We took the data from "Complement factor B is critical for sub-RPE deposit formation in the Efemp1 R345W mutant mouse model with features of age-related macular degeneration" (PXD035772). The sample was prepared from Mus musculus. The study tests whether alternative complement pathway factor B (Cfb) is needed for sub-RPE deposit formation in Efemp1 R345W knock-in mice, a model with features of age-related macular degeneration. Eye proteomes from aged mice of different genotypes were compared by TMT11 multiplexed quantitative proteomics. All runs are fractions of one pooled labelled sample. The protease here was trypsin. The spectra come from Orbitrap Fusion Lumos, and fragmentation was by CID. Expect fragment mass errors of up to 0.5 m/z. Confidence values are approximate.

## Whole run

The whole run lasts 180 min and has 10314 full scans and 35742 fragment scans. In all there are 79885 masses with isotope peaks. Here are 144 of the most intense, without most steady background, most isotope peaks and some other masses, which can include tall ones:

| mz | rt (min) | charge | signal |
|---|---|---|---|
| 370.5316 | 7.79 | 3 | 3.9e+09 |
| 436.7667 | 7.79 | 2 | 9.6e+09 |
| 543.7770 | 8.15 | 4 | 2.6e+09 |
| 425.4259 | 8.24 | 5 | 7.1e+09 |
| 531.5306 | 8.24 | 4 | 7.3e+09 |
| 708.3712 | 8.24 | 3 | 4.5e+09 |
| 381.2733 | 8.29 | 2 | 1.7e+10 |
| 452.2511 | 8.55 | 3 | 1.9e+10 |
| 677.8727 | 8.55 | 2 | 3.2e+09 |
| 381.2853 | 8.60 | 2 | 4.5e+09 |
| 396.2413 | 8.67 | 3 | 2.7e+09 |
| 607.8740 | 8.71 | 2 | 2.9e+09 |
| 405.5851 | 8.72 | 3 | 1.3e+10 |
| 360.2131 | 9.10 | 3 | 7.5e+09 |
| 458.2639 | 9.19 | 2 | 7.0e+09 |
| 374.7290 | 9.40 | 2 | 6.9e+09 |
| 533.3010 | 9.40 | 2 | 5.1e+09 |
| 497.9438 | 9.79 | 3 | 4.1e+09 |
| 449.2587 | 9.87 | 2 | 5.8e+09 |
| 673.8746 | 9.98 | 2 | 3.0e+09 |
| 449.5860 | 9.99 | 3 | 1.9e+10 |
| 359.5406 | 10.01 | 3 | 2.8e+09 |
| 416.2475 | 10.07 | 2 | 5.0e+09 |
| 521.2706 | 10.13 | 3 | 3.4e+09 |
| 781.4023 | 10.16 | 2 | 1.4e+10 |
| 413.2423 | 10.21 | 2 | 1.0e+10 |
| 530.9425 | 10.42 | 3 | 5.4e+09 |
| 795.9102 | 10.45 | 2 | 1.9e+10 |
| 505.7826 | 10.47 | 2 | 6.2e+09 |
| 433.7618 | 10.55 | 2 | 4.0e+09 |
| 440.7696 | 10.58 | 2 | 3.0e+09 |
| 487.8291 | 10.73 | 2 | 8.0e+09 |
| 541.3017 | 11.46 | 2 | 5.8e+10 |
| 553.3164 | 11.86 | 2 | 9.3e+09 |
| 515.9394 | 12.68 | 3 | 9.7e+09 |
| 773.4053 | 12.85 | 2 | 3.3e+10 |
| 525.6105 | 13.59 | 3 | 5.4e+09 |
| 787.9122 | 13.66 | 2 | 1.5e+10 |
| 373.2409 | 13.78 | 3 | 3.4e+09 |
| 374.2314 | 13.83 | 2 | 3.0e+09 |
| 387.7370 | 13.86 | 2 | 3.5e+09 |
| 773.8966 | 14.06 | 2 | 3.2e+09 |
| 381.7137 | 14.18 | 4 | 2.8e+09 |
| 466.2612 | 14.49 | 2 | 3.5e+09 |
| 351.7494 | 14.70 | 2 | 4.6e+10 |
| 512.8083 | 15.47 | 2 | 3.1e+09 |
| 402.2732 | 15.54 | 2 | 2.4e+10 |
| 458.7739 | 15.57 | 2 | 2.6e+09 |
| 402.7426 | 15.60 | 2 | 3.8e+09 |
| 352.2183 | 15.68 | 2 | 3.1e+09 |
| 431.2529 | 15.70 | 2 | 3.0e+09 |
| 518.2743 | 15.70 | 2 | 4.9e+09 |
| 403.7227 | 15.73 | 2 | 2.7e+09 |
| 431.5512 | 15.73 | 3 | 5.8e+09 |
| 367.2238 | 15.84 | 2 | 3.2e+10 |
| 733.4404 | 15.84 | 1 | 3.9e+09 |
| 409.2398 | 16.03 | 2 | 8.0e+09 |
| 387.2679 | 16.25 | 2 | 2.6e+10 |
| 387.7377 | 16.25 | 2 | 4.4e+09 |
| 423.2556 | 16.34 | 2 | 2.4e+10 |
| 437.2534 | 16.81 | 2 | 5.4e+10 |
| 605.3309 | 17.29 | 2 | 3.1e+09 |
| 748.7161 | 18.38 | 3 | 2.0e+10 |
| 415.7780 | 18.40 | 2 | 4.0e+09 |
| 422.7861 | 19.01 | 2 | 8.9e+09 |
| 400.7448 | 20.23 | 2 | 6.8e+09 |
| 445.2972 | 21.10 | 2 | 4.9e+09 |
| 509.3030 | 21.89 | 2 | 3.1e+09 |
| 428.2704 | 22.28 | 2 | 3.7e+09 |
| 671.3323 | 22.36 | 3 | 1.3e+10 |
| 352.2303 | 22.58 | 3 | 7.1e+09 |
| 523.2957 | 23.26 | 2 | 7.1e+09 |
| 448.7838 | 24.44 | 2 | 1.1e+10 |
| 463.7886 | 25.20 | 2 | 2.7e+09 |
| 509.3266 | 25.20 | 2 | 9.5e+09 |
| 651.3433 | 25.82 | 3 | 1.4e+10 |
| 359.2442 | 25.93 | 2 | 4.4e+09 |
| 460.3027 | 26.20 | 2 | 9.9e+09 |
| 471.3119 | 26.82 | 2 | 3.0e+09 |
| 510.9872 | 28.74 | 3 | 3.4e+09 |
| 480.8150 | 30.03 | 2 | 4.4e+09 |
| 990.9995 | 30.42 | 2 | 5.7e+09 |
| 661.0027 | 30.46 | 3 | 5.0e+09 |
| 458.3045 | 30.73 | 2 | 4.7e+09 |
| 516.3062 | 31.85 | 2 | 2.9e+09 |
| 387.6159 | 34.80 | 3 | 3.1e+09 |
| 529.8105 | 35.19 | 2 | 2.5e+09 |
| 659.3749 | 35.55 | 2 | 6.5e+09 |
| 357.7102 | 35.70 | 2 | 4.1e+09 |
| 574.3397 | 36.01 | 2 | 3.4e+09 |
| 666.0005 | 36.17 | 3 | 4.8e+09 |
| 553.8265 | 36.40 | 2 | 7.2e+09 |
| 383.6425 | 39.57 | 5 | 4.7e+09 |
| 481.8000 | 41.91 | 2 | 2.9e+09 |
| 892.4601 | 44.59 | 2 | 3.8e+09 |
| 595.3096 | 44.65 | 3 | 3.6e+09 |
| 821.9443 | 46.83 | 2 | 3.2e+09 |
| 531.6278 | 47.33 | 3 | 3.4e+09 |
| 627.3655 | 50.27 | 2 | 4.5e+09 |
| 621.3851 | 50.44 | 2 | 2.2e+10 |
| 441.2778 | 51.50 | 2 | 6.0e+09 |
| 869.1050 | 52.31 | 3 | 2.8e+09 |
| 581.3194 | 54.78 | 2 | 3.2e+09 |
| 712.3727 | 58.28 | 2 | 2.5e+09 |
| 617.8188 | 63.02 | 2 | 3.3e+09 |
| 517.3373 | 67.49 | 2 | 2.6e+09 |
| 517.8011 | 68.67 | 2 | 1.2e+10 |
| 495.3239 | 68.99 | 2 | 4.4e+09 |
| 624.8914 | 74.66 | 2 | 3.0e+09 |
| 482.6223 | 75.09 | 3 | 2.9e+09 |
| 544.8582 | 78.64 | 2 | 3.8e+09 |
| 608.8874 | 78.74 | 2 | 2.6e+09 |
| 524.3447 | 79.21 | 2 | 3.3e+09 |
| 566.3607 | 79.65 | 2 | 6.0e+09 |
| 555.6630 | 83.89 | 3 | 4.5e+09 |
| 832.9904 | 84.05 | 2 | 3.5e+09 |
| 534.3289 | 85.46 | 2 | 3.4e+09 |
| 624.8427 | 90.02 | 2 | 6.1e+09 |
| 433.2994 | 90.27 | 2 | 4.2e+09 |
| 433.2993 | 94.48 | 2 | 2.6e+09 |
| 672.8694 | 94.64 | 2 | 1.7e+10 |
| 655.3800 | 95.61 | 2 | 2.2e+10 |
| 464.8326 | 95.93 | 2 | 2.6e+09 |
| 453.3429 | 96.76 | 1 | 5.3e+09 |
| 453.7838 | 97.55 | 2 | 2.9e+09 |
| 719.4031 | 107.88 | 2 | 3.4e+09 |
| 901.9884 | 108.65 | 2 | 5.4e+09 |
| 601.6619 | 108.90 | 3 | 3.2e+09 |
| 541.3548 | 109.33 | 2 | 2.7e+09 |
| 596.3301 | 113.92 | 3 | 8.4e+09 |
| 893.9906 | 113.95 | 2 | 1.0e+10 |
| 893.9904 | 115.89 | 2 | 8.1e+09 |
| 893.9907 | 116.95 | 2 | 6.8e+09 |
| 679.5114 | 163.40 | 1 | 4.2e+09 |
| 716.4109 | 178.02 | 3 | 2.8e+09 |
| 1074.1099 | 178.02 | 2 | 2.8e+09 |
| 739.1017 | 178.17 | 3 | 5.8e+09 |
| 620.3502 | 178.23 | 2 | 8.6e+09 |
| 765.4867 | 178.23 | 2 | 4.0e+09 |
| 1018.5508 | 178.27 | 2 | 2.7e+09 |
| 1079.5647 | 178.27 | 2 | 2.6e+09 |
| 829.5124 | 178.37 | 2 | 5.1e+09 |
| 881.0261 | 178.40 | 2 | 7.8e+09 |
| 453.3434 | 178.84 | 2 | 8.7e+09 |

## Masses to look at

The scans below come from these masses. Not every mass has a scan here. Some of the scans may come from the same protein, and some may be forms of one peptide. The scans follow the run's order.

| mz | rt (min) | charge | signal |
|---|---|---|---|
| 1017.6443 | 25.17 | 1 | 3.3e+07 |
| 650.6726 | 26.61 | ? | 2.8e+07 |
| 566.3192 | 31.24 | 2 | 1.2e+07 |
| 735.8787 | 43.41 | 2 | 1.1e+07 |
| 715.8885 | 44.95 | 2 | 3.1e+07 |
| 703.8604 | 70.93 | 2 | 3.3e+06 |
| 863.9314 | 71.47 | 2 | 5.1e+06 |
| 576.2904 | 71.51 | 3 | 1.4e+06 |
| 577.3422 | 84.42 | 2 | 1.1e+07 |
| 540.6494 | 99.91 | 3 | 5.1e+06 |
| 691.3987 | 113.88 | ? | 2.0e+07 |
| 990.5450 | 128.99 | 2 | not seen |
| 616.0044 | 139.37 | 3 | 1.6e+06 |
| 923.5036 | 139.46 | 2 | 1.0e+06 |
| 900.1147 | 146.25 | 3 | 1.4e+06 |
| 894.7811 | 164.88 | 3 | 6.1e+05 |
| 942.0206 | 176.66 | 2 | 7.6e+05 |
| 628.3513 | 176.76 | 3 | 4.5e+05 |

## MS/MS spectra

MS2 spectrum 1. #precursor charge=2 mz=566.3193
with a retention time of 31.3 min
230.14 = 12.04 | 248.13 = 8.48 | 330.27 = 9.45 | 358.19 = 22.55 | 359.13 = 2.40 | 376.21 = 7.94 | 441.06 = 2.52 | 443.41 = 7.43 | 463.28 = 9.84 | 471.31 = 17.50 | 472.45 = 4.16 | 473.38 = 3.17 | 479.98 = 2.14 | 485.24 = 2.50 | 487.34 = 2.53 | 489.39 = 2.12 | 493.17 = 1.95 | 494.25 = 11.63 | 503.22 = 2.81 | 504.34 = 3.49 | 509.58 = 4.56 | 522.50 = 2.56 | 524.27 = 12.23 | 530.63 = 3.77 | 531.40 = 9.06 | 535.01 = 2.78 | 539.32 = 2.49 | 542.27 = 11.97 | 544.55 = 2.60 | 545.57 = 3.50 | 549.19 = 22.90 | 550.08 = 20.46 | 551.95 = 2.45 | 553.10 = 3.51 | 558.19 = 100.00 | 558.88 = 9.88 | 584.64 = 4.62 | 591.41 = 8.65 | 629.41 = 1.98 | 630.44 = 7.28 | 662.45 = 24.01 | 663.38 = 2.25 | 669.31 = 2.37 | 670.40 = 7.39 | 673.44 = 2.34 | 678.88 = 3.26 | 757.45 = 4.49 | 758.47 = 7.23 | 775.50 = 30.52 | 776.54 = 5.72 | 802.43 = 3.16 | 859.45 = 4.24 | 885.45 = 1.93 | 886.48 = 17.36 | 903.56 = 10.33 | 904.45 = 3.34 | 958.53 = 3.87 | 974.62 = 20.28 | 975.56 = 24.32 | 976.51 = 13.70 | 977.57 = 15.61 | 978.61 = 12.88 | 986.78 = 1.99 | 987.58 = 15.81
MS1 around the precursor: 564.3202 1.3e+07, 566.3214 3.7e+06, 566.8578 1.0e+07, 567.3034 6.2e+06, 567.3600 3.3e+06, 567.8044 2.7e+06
First choice: unidentified

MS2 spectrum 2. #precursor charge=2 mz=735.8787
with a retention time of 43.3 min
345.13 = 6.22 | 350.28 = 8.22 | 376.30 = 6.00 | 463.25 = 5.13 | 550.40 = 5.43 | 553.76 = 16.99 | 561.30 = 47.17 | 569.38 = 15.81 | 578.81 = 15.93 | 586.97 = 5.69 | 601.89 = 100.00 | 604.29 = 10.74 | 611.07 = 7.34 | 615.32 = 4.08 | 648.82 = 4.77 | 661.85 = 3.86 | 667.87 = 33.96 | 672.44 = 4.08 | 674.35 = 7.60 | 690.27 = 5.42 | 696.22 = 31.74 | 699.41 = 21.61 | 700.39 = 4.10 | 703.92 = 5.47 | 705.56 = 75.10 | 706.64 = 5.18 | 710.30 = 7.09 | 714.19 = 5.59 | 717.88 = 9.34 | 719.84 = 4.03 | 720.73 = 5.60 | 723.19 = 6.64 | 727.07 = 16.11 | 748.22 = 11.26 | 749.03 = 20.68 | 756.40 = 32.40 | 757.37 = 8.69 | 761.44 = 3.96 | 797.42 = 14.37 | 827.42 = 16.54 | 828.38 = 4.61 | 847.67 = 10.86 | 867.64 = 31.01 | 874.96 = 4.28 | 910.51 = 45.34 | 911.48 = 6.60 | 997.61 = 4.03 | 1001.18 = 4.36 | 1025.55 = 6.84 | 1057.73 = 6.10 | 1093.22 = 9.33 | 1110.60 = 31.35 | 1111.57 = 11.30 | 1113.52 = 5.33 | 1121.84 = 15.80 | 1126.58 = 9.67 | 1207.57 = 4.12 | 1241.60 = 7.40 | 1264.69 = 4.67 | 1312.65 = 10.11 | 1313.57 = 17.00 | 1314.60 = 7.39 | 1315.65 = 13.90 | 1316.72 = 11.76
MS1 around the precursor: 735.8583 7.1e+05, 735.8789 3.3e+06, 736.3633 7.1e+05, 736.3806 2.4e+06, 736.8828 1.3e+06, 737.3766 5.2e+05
First choice: (tmt)-DTDLSC(cam)SSK(tmt)
ID confidence: very strong, 99%
Protein: EH domain binding protein 1-like 1 (Ehbp1l1, E9QP49)
Peak assignments:
m/z 561.30: b3
m/z 910.51: y6
m/z 727.07: prec-H2O²⁺
m/z 797.42: y5
m/z 1126.58: y8
m/z 674.35: b4
m/z 710.30: y4
m/z 1025.55: y7
m/z 911.48: y6 isotope
m/z 345.13: b1
m/z 376.30: y1
m/z 550.40: y3
m/z 463.25: y2
m/z 761.44: b5

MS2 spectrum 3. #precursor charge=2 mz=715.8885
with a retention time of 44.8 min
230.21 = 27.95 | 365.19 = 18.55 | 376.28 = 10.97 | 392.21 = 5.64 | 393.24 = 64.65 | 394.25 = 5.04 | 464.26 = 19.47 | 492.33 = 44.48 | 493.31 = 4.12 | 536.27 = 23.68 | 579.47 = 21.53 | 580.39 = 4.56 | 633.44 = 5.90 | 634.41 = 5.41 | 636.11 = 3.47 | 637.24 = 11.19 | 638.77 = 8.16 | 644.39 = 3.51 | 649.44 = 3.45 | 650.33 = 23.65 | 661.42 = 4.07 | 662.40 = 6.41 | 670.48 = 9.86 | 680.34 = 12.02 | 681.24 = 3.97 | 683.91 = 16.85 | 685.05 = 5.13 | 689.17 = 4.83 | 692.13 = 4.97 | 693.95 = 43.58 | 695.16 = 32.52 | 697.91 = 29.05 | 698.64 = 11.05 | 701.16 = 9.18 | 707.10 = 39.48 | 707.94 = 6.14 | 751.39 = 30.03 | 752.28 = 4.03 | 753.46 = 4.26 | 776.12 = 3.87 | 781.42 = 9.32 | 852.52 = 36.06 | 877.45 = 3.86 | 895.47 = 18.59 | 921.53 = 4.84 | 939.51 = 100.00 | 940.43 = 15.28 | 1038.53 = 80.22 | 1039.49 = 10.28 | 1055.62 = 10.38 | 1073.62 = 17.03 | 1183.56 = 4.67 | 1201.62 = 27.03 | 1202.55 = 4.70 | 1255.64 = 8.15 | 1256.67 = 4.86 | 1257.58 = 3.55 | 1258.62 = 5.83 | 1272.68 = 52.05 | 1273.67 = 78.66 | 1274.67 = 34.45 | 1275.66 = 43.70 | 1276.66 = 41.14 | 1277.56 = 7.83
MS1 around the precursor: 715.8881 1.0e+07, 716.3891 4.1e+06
First choice: (tmt)-YVSTTNC(cam)K(tmt)
ID confidence: very strong, 99%
Protein: Lysyl oxidase homolog 1 (Loxl1, P97873)
Peak assignments:
m/z 939.51: y6
m/z 1038.53: y7
m/z 393.24: b1
m/z 492.33: b2
m/z 707.10: prec-H2O²⁺
m/z 852.52: y5
m/z 751.39: y4
m/z 536.27: y2
m/z 650.33: y3
m/z 579.47: b3
m/z 464.26: a2
m/z 895.47: b6
m/z 365.19: a1
m/z 940.43: y6 isotope
m/z 680.34: b4
m/z 376.28: y1
m/z 1055.62: b7
m/z 1039.49: y7 isotope
m/z 781.42: b5
m/z 662.40: b4-H2O
m/z 633.44: y3-NH3
m/z 394.25: b1 isotope
m/z 921.53: y6-H2O
m/z 580.39: b3 isotope
m/z 753.46: a5
m/z 493.31: b2 isotope
m/z 752.28: y4 isotope
m/z 681.24: b4 isotope
m/z 877.45: b6-H2O

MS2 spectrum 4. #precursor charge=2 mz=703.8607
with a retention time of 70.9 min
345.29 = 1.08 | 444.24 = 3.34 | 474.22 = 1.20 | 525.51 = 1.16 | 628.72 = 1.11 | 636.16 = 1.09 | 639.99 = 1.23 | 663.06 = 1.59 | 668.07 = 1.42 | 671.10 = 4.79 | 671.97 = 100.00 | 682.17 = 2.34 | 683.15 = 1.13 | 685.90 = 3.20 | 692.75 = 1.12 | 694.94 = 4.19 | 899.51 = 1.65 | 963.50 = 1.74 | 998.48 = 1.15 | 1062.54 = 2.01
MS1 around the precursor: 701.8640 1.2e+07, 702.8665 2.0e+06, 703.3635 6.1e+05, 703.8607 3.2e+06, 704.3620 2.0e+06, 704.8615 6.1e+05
First choice: (tmt)-VDM(ox)VNEEIGR
ID confidence: strong, 90%
Protein: Elongation factor-like GTPase 1 (Efl1, Q8C0D5)
Peak assignments:
m/z 694.94: prec-H2O²⁺
m/z 444.24: b2
m/z 1062.54: b7
m/z 345.29: y3

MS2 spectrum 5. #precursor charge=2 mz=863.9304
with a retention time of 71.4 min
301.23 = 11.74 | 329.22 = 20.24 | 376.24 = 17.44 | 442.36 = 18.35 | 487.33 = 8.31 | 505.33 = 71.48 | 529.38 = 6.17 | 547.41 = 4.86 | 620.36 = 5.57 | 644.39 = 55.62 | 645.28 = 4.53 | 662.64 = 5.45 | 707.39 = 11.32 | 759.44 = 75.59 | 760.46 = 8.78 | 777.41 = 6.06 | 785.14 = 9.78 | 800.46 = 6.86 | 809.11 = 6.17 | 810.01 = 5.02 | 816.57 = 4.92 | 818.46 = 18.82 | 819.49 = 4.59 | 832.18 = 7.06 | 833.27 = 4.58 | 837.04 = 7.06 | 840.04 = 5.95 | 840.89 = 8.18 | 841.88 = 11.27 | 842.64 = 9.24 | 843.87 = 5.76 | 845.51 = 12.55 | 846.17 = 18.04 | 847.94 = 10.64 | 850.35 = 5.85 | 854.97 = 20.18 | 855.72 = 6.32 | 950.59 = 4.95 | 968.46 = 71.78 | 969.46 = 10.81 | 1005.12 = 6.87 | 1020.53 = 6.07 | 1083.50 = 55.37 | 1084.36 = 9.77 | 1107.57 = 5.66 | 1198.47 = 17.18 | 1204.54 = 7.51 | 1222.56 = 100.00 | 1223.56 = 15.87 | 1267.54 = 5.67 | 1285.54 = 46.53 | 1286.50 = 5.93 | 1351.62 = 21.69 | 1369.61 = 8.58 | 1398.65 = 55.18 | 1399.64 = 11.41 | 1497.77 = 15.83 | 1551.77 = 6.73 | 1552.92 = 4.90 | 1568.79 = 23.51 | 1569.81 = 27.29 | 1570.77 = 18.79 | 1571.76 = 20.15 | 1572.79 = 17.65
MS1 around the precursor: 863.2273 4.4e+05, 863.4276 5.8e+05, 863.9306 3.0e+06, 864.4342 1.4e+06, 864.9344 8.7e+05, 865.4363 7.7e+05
First choice: (tmt)-VLSDDTC(cam)SDEK(tmt)
ID confidence: very strong, 99%
Protein: Transitional endoplasmic reticulum ATPase (Vcp, Q01853)
Peak assignments:
m/z 1222.56: b9
m/z 759.44: b5
m/z 968.46: y6
m/z 505.33: y2
m/z 644.39: b4
m/z 1083.50: y7
m/z 1398.65: y10
m/z 1285.54: y9
m/z 1351.62: b10
m/z 329.22: b1
m/z 854.97: prec-H2O²⁺
m/z 442.36: b2
m/z 376.24: y1
m/z 1198.47: y8
m/z 1223.56: b9 isotope
m/z 301.23: a1
m/z 1399.64: y10 isotope
m/z 707.39: y4
m/z 969.46: y6 isotope
m/z 1084.36: y7 isotope
m/z 760.46: b5 isotope
m/z 487.33: y2-H2O
m/z 1204.54: b9-H2O
m/z 529.38: b3
m/z 1020.53: b7
m/z 1286.50: y9 isotope
m/z 850.35: y5-NH3
m/z 1267.54: y9-H2O
m/z 1107.57: b8
m/z 620.36: y3
m/z 950.59: y6-H2O
m/z 645.28: b4 isotope

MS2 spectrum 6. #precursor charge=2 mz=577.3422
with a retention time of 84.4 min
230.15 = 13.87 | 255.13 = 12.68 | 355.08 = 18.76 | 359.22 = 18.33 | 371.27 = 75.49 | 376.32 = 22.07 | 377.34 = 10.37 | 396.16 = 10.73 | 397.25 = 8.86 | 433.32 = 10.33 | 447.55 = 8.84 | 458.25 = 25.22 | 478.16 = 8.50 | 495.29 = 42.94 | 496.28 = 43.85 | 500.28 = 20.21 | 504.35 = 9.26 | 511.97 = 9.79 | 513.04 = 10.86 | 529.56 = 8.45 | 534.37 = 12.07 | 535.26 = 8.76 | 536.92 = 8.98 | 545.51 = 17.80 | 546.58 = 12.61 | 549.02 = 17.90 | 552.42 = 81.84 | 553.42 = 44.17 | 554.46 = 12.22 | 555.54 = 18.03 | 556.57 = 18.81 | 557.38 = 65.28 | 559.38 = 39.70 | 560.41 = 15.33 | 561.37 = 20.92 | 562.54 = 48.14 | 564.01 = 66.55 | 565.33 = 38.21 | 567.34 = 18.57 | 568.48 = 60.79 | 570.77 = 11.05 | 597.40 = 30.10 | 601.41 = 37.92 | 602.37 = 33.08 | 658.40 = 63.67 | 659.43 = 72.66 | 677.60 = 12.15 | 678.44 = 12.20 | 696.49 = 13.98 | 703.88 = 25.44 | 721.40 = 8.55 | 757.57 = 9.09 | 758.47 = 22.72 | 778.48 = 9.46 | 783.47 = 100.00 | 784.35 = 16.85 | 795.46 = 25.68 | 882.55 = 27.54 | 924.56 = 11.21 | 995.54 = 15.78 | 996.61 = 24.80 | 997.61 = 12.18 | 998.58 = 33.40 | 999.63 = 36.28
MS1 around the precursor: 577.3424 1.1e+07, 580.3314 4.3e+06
First choice: (tmt)-EVVPEVPR
ID confidence: very strong, 99%
Protein: EH domain binding protein 1-like 1 (Ehbp1l1, E9QP49)
Peak assignments:
m/z 783.47: b5
m/z 371.27: y3
m/z 557.38: b3
m/z 568.48: prec-H2O²⁺
m/z 597.40: y5
m/z 882.55: b6
m/z 795.46: y7
m/z 458.25: b2
m/z 500.28: y4
m/z 359.22: b1
m/z 784.35: b5 isotope
m/z 696.49: y6
m/z 255.13: y2-NH3
m/z 678.44: y6-H2O
m/z 778.48: y7-NH3

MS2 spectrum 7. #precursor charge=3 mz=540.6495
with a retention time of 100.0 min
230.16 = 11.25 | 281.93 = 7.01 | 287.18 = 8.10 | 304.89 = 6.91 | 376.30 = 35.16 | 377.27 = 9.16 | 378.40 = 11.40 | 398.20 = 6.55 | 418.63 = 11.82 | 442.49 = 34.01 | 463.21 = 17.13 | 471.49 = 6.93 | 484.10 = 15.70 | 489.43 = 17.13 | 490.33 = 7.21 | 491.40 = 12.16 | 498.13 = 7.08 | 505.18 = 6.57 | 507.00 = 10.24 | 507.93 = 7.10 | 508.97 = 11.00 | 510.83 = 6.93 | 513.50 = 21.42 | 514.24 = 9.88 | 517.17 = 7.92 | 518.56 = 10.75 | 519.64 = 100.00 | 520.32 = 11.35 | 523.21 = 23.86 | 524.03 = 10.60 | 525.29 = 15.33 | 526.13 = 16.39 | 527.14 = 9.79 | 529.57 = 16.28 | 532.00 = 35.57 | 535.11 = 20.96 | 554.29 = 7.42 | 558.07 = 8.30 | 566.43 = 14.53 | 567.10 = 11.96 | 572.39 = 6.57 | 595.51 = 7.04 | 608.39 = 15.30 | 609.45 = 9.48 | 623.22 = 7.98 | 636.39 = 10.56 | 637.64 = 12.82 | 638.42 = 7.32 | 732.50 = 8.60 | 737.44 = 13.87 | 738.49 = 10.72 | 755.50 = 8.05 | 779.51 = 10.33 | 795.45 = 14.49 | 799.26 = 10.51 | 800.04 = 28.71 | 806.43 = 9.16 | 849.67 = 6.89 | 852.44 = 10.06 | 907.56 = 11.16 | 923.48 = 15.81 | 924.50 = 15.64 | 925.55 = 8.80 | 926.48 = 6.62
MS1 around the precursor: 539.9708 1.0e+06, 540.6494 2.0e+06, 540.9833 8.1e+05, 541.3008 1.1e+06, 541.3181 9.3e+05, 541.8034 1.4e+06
First choice: (tmt)-LQHFQTM(ox)LK(tmt)
ID confidence: very strong, 99%
Protein: PTB-containing, cubilin and LRP1-interacting protein (Pid1, Q3UBG2)
Peak assignments:
m/z 376.30: y1
m/z 442.49: b5²⁺
m/z 489.43: y2
m/z 608.39: b3
m/z 566.43: b7²⁺ or y7-H2O²⁺
m/z 737.44: y4
m/z 378.40: b4²⁺
m/z 636.39: y3
m/z 507.00: y6²⁺
m/z 377.27: y1 isotope
m/z 755.50: b4
m/z 490.33: y2 isotope
m/z 304.89: b3²⁺

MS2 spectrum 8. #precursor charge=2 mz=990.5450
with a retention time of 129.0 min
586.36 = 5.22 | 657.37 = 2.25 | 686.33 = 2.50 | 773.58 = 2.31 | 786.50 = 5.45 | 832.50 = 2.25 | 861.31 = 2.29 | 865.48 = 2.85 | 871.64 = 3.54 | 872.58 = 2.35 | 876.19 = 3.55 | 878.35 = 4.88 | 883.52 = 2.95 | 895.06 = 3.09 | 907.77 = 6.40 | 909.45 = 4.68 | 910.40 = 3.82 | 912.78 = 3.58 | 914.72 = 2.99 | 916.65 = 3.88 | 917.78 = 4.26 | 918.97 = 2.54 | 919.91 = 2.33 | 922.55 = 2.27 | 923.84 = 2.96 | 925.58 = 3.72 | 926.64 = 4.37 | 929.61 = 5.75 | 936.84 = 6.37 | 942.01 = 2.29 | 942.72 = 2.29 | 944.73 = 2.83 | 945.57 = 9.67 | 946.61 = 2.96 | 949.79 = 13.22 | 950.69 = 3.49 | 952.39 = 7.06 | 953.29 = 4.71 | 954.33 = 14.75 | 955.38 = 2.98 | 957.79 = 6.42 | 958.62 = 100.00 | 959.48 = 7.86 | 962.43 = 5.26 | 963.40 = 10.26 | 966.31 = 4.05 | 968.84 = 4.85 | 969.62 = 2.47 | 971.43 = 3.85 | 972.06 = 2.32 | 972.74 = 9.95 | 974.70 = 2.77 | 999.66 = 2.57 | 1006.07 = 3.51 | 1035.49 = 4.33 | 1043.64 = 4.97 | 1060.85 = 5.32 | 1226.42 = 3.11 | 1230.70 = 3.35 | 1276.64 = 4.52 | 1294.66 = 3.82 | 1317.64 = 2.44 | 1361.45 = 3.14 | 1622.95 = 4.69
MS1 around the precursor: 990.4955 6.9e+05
First choice: (tmt)-QAGSISM(ox)DLQLTNK(tmt)
ID confidence: strong, 90%
Protein: AP-1 complex subunit beta-1 (Ap1b1, O35643)
Peak assignments:
m/z 945.57: y6
m/z 1043.64: y7-NH3
m/z 1622.95: y13
m/z 1035.49: b8
m/z 1294.66: y9
m/z 946.61: y6 isotope
m/z 686.33: b5
m/z 773.58: b6
m/z 832.50: y5

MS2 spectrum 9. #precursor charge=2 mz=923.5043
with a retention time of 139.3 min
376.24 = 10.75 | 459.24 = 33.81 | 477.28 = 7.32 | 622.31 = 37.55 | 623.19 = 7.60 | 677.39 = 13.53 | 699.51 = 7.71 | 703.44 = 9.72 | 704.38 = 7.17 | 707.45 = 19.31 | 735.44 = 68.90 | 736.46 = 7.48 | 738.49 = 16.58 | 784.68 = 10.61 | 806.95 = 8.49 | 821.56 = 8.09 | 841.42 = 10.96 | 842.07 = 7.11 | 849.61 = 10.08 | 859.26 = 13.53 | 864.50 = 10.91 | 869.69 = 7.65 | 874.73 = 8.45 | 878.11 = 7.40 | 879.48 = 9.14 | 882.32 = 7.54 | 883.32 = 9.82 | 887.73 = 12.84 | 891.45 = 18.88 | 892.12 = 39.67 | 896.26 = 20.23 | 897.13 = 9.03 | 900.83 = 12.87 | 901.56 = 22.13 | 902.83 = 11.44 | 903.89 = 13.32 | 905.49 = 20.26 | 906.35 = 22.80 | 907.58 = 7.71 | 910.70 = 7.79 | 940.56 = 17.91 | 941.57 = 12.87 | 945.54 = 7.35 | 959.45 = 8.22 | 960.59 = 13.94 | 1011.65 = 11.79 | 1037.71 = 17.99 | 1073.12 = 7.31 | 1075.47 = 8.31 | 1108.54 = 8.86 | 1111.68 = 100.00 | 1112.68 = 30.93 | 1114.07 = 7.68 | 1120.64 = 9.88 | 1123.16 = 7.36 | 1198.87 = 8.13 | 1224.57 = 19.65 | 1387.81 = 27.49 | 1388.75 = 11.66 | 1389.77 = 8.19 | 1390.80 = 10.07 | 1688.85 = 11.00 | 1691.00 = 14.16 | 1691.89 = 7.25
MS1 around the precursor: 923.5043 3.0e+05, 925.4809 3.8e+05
First choice: (tmt)-NDYLPLYSSSTK(tmt)
ID confidence: very strong, 99%
Protein: Zinc finger protein 148 (Znf148, Q61624)
Peak assignments:
m/z 1111.68: y8
m/z 735.44: b4
m/z 622.31: b3
m/z 459.24: b2
m/z 1112.68: y8 isotope
m/z 1387.81: y10
m/z 901.56: y6
m/z 707.45: a4
m/z 738.49: y5
m/z 1388.75: y10 isotope
m/z 376.24: y1
m/z 1108.54: b7
m/z 623.19: b3 isotope
m/z 736.46: b4 isotope
m/z 945.54: b6
m/z 477.28: y2

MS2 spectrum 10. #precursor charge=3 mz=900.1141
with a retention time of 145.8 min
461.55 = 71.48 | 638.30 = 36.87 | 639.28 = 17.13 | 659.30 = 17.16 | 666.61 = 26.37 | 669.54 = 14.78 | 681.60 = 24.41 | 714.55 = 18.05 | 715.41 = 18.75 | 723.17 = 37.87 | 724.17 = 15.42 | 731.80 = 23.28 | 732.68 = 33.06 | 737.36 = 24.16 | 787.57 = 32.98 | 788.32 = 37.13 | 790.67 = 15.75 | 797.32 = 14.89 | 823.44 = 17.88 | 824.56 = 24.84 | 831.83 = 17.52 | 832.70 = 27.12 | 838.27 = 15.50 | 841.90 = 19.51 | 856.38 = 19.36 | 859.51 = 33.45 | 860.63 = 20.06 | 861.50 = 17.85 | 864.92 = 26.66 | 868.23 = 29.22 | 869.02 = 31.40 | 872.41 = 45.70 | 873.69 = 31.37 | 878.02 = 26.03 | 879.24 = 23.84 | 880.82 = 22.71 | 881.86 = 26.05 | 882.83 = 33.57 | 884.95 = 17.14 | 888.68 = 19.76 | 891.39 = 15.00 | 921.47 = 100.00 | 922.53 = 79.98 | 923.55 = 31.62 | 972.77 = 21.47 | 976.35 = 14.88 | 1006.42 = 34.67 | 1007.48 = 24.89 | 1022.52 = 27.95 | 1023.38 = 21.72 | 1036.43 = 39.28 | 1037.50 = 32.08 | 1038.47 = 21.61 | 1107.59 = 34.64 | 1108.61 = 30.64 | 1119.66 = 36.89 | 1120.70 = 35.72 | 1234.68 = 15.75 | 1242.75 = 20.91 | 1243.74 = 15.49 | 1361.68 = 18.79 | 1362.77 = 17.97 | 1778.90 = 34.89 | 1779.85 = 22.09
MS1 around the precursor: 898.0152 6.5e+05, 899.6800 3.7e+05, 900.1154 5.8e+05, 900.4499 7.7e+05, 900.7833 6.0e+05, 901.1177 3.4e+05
First choice: (tmt)-EELNGSFLNQTEADPSVDM(ox)K(tmt)
ID confidence: very strong, 99%
Protein: Serine/arginine repetitive matrix protein 2 (Srrm2, Q8BTI8)
Peak assignments:
m/z 921.47: y6
m/z 461.55: y6²⁺
m/z 1036.43: y7
m/z 723.17: b11-H2O²⁺
m/z 1119.66: b8
m/z 638.30: y3
m/z 1006.42: b7
m/z 1107.59: y8
m/z 859.51: b6
m/z 787.57: b12-H2O²⁺
m/z 1037.50: y7 isotope
m/z 1108.61: y8 isotope
m/z 1007.48: b7 isotope
m/z 824.56: y5
m/z 681.60: b10²⁺
m/z 737.36: y4
m/z 731.80: b11²⁺
m/z 860.63: b6 isotope
m/z 1361.68: b10
m/z 715.41: b4
m/z 1362.77: b10 isotope
m/z 831.83: b13²⁺
m/z 639.28: y3 isotope
m/z 790.67: y12²⁺
m/z 669.54: y10²⁺

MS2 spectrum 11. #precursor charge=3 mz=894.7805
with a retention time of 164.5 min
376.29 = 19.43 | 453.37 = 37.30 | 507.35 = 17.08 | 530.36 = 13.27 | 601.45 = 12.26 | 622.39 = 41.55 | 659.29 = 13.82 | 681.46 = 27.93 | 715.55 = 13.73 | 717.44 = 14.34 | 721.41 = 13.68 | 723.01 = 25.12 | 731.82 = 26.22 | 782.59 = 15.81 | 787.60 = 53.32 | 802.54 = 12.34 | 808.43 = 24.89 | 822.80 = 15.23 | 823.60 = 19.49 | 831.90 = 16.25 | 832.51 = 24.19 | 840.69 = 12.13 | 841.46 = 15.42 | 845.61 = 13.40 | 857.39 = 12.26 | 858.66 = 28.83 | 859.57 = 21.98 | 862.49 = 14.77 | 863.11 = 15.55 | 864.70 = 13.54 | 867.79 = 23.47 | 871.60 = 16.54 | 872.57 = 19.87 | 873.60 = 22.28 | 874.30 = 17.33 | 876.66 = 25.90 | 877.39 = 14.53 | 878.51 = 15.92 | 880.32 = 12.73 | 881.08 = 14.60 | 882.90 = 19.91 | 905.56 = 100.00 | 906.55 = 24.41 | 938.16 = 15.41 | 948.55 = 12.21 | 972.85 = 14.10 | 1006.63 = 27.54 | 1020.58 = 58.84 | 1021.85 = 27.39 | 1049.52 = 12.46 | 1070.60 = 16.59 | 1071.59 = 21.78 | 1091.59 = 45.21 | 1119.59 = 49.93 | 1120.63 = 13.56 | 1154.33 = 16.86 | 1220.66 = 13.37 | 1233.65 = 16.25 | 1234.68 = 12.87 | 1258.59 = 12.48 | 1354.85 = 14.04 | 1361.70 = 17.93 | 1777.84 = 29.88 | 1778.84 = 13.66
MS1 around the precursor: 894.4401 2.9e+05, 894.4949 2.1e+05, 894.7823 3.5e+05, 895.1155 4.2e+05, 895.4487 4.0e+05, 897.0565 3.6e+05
Relative to scan 10, the neutral mass is about 16.00 Da lighter. Recurring here: scan 10's b4, b7, b8, b10, b10²⁺, b11²⁺ and b13²⁺. Shifted by that mass, divided by the ion's charge: scan 10's y3 to 622.39, y4 to 721.41, y5 to 808.43, y6 to 905.56, y6²⁺ to 453.37.
First choice: (tmt)-EELNGSFLNQTEADPSVDMK(tmt)
ID confidence: very strong, 99%
Protein: Serine/arginine repetitive matrix protein 2 (Srrm2, Q8BTI8)
Peak assignments:
m/z 905.56: y6
m/z 1020.58: y7
m/z 787.60: b12-H2O²⁺
m/z 1119.59: b8
m/z 1091.59: y8
m/z 622.39: y3
m/z 453.37: y6²⁺
m/z 1777.84: b14
m/z 681.46: b10²⁺
m/z 1006.63: b7
m/z 731.82: b11²⁺
m/z 723.01: b11-H2O²⁺
m/z 808.43: y5
m/z 906.55: y6 isotope
m/z 376.29: y1
m/z 1361.70: b10
m/z 507.35: y2
m/z 1154.33: b19²⁺ or y19-NH3²⁺
m/z 831.90: b13²⁺
m/z 1233.65: b9
m/z 782.59: y12²⁺
m/z 841.46: b6-H2O
m/z 938.16: b15²⁺
m/z 715.55: b4
m/z 721.41: y4
m/z 1778.84: b14 isotope
m/z 1120.63: b8 isotope
m/z 1220.66: y9
m/z 1234.68: b9 isotope
m/z 601.45: b3

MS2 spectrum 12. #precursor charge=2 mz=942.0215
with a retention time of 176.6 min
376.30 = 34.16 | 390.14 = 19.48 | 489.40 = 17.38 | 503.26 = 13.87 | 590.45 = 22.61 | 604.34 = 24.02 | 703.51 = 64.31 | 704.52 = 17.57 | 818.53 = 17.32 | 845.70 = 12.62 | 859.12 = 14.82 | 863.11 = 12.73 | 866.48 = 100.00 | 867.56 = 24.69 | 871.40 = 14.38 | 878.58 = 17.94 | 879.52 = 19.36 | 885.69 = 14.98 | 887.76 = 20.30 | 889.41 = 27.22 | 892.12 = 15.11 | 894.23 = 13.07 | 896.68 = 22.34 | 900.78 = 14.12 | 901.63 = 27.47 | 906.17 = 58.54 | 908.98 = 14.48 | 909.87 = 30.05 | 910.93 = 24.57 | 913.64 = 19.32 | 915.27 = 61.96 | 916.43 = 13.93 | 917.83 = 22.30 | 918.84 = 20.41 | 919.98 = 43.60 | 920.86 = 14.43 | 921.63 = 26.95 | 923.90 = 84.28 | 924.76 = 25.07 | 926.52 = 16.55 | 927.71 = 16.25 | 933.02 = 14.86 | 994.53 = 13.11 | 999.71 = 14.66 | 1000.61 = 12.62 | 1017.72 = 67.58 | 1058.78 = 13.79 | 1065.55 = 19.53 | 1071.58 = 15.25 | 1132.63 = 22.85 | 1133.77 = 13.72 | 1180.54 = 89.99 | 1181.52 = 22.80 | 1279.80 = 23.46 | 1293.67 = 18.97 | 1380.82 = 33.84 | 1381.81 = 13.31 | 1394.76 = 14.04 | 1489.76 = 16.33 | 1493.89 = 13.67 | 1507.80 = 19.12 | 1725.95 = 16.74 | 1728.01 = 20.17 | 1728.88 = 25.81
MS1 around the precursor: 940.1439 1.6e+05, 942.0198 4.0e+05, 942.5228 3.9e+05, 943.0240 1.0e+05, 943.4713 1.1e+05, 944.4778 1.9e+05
First choice: (tmt)-C(cam)ITFDQADLTIK(tmt)
ID confidence: very strong, 99%
Protein: Galectin-1 (Lgals1, P16045)
Peak assignments:
m/z 866.48: b5
m/z 1180.54: b8
m/z 1017.72: y7
m/z 703.51: y4
m/z 376.30: y1
m/z 1380.82: y10
m/z 867.56: b5 isotope
m/z 604.34: b3
m/z 1279.80: y9
m/z 1132.63: y8
m/z 1181.52: b8 isotope
m/z 590.45: y3
m/z 1065.55: b7
m/z 390.14: b1
m/z 1507.80: b11
m/z 1293.67: b9
m/z 704.52: y4 isotope
m/z 489.40: y2
m/z 818.53: y5
m/z 1489.76: b11-H2O
m/z 933.02: prec-H2O²⁺
m/z 1394.76: b10
m/z 503.26: b2
m/z 1133.77: y8 isotope
m/z 1493.89: y11
m/z 1381.81: y10 isotope
m/z 994.53: b6

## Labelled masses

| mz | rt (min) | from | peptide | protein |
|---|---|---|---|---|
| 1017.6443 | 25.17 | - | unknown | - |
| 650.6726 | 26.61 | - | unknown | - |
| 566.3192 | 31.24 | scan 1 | unknown | - |
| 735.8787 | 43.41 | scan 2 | (tmt)-DTDLSC(cam)SSK(tmt) | Ehbp1l1 |
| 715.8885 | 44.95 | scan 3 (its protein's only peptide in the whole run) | (tmt)-YVSTTNC(cam)K(tmt) | Loxl1 (rests on one peptide) |
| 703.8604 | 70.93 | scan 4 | (tmt)-VDM(ox)VNEEIGR | Efl1 |
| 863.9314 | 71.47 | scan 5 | (tmt)-VLSDDTC(cam)SDEK(tmt) | Vcp |
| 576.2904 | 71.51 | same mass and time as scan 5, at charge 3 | (tmt)-VLSDDTC(cam)SDEK(tmt) | Vcp |
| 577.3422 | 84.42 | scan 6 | (tmt)-EVVPEVPR | Ehbp1l1 |
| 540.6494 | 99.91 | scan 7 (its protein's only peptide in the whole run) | (tmt)-LQHFQTM(ox)LK(tmt) | Pid1 (rests on one peptide) |
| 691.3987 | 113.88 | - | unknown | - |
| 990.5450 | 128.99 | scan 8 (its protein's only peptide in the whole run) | (tmt)-QAGSISM(ox)DLQLTNK(tmt) | Ap1b1 (rests on one peptide) |
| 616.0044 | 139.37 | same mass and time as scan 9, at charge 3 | (tmt)-NDYLPLYSSSTK(tmt) | Znf148 |
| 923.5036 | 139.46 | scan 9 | (tmt)-NDYLPLYSSSTK(tmt) | Znf148 |
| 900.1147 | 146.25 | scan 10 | (tmt)-EELNGSFLNQTEADPSVDM(ox)K(tmt) | Srrm2 |
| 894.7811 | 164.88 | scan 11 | (tmt)-EELNGSFLNQTEADPSVDMK(tmt) | Srrm2 |
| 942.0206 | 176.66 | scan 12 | (tmt)-C(cam)ITFDQADLTIK(tmt) | Lgals1 |
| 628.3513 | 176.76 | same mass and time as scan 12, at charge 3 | (tmt)-C(cam)ITFDQADLTIK(tmt) | Lgals1 |

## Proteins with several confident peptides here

- Scans 2 and 6: 2 peptides of EH domain binding protein 1-like 1 (Ehbp1l1, E9QP49). These scans cover residues 1096-1103 and 1384-1392 of its 1718 residues.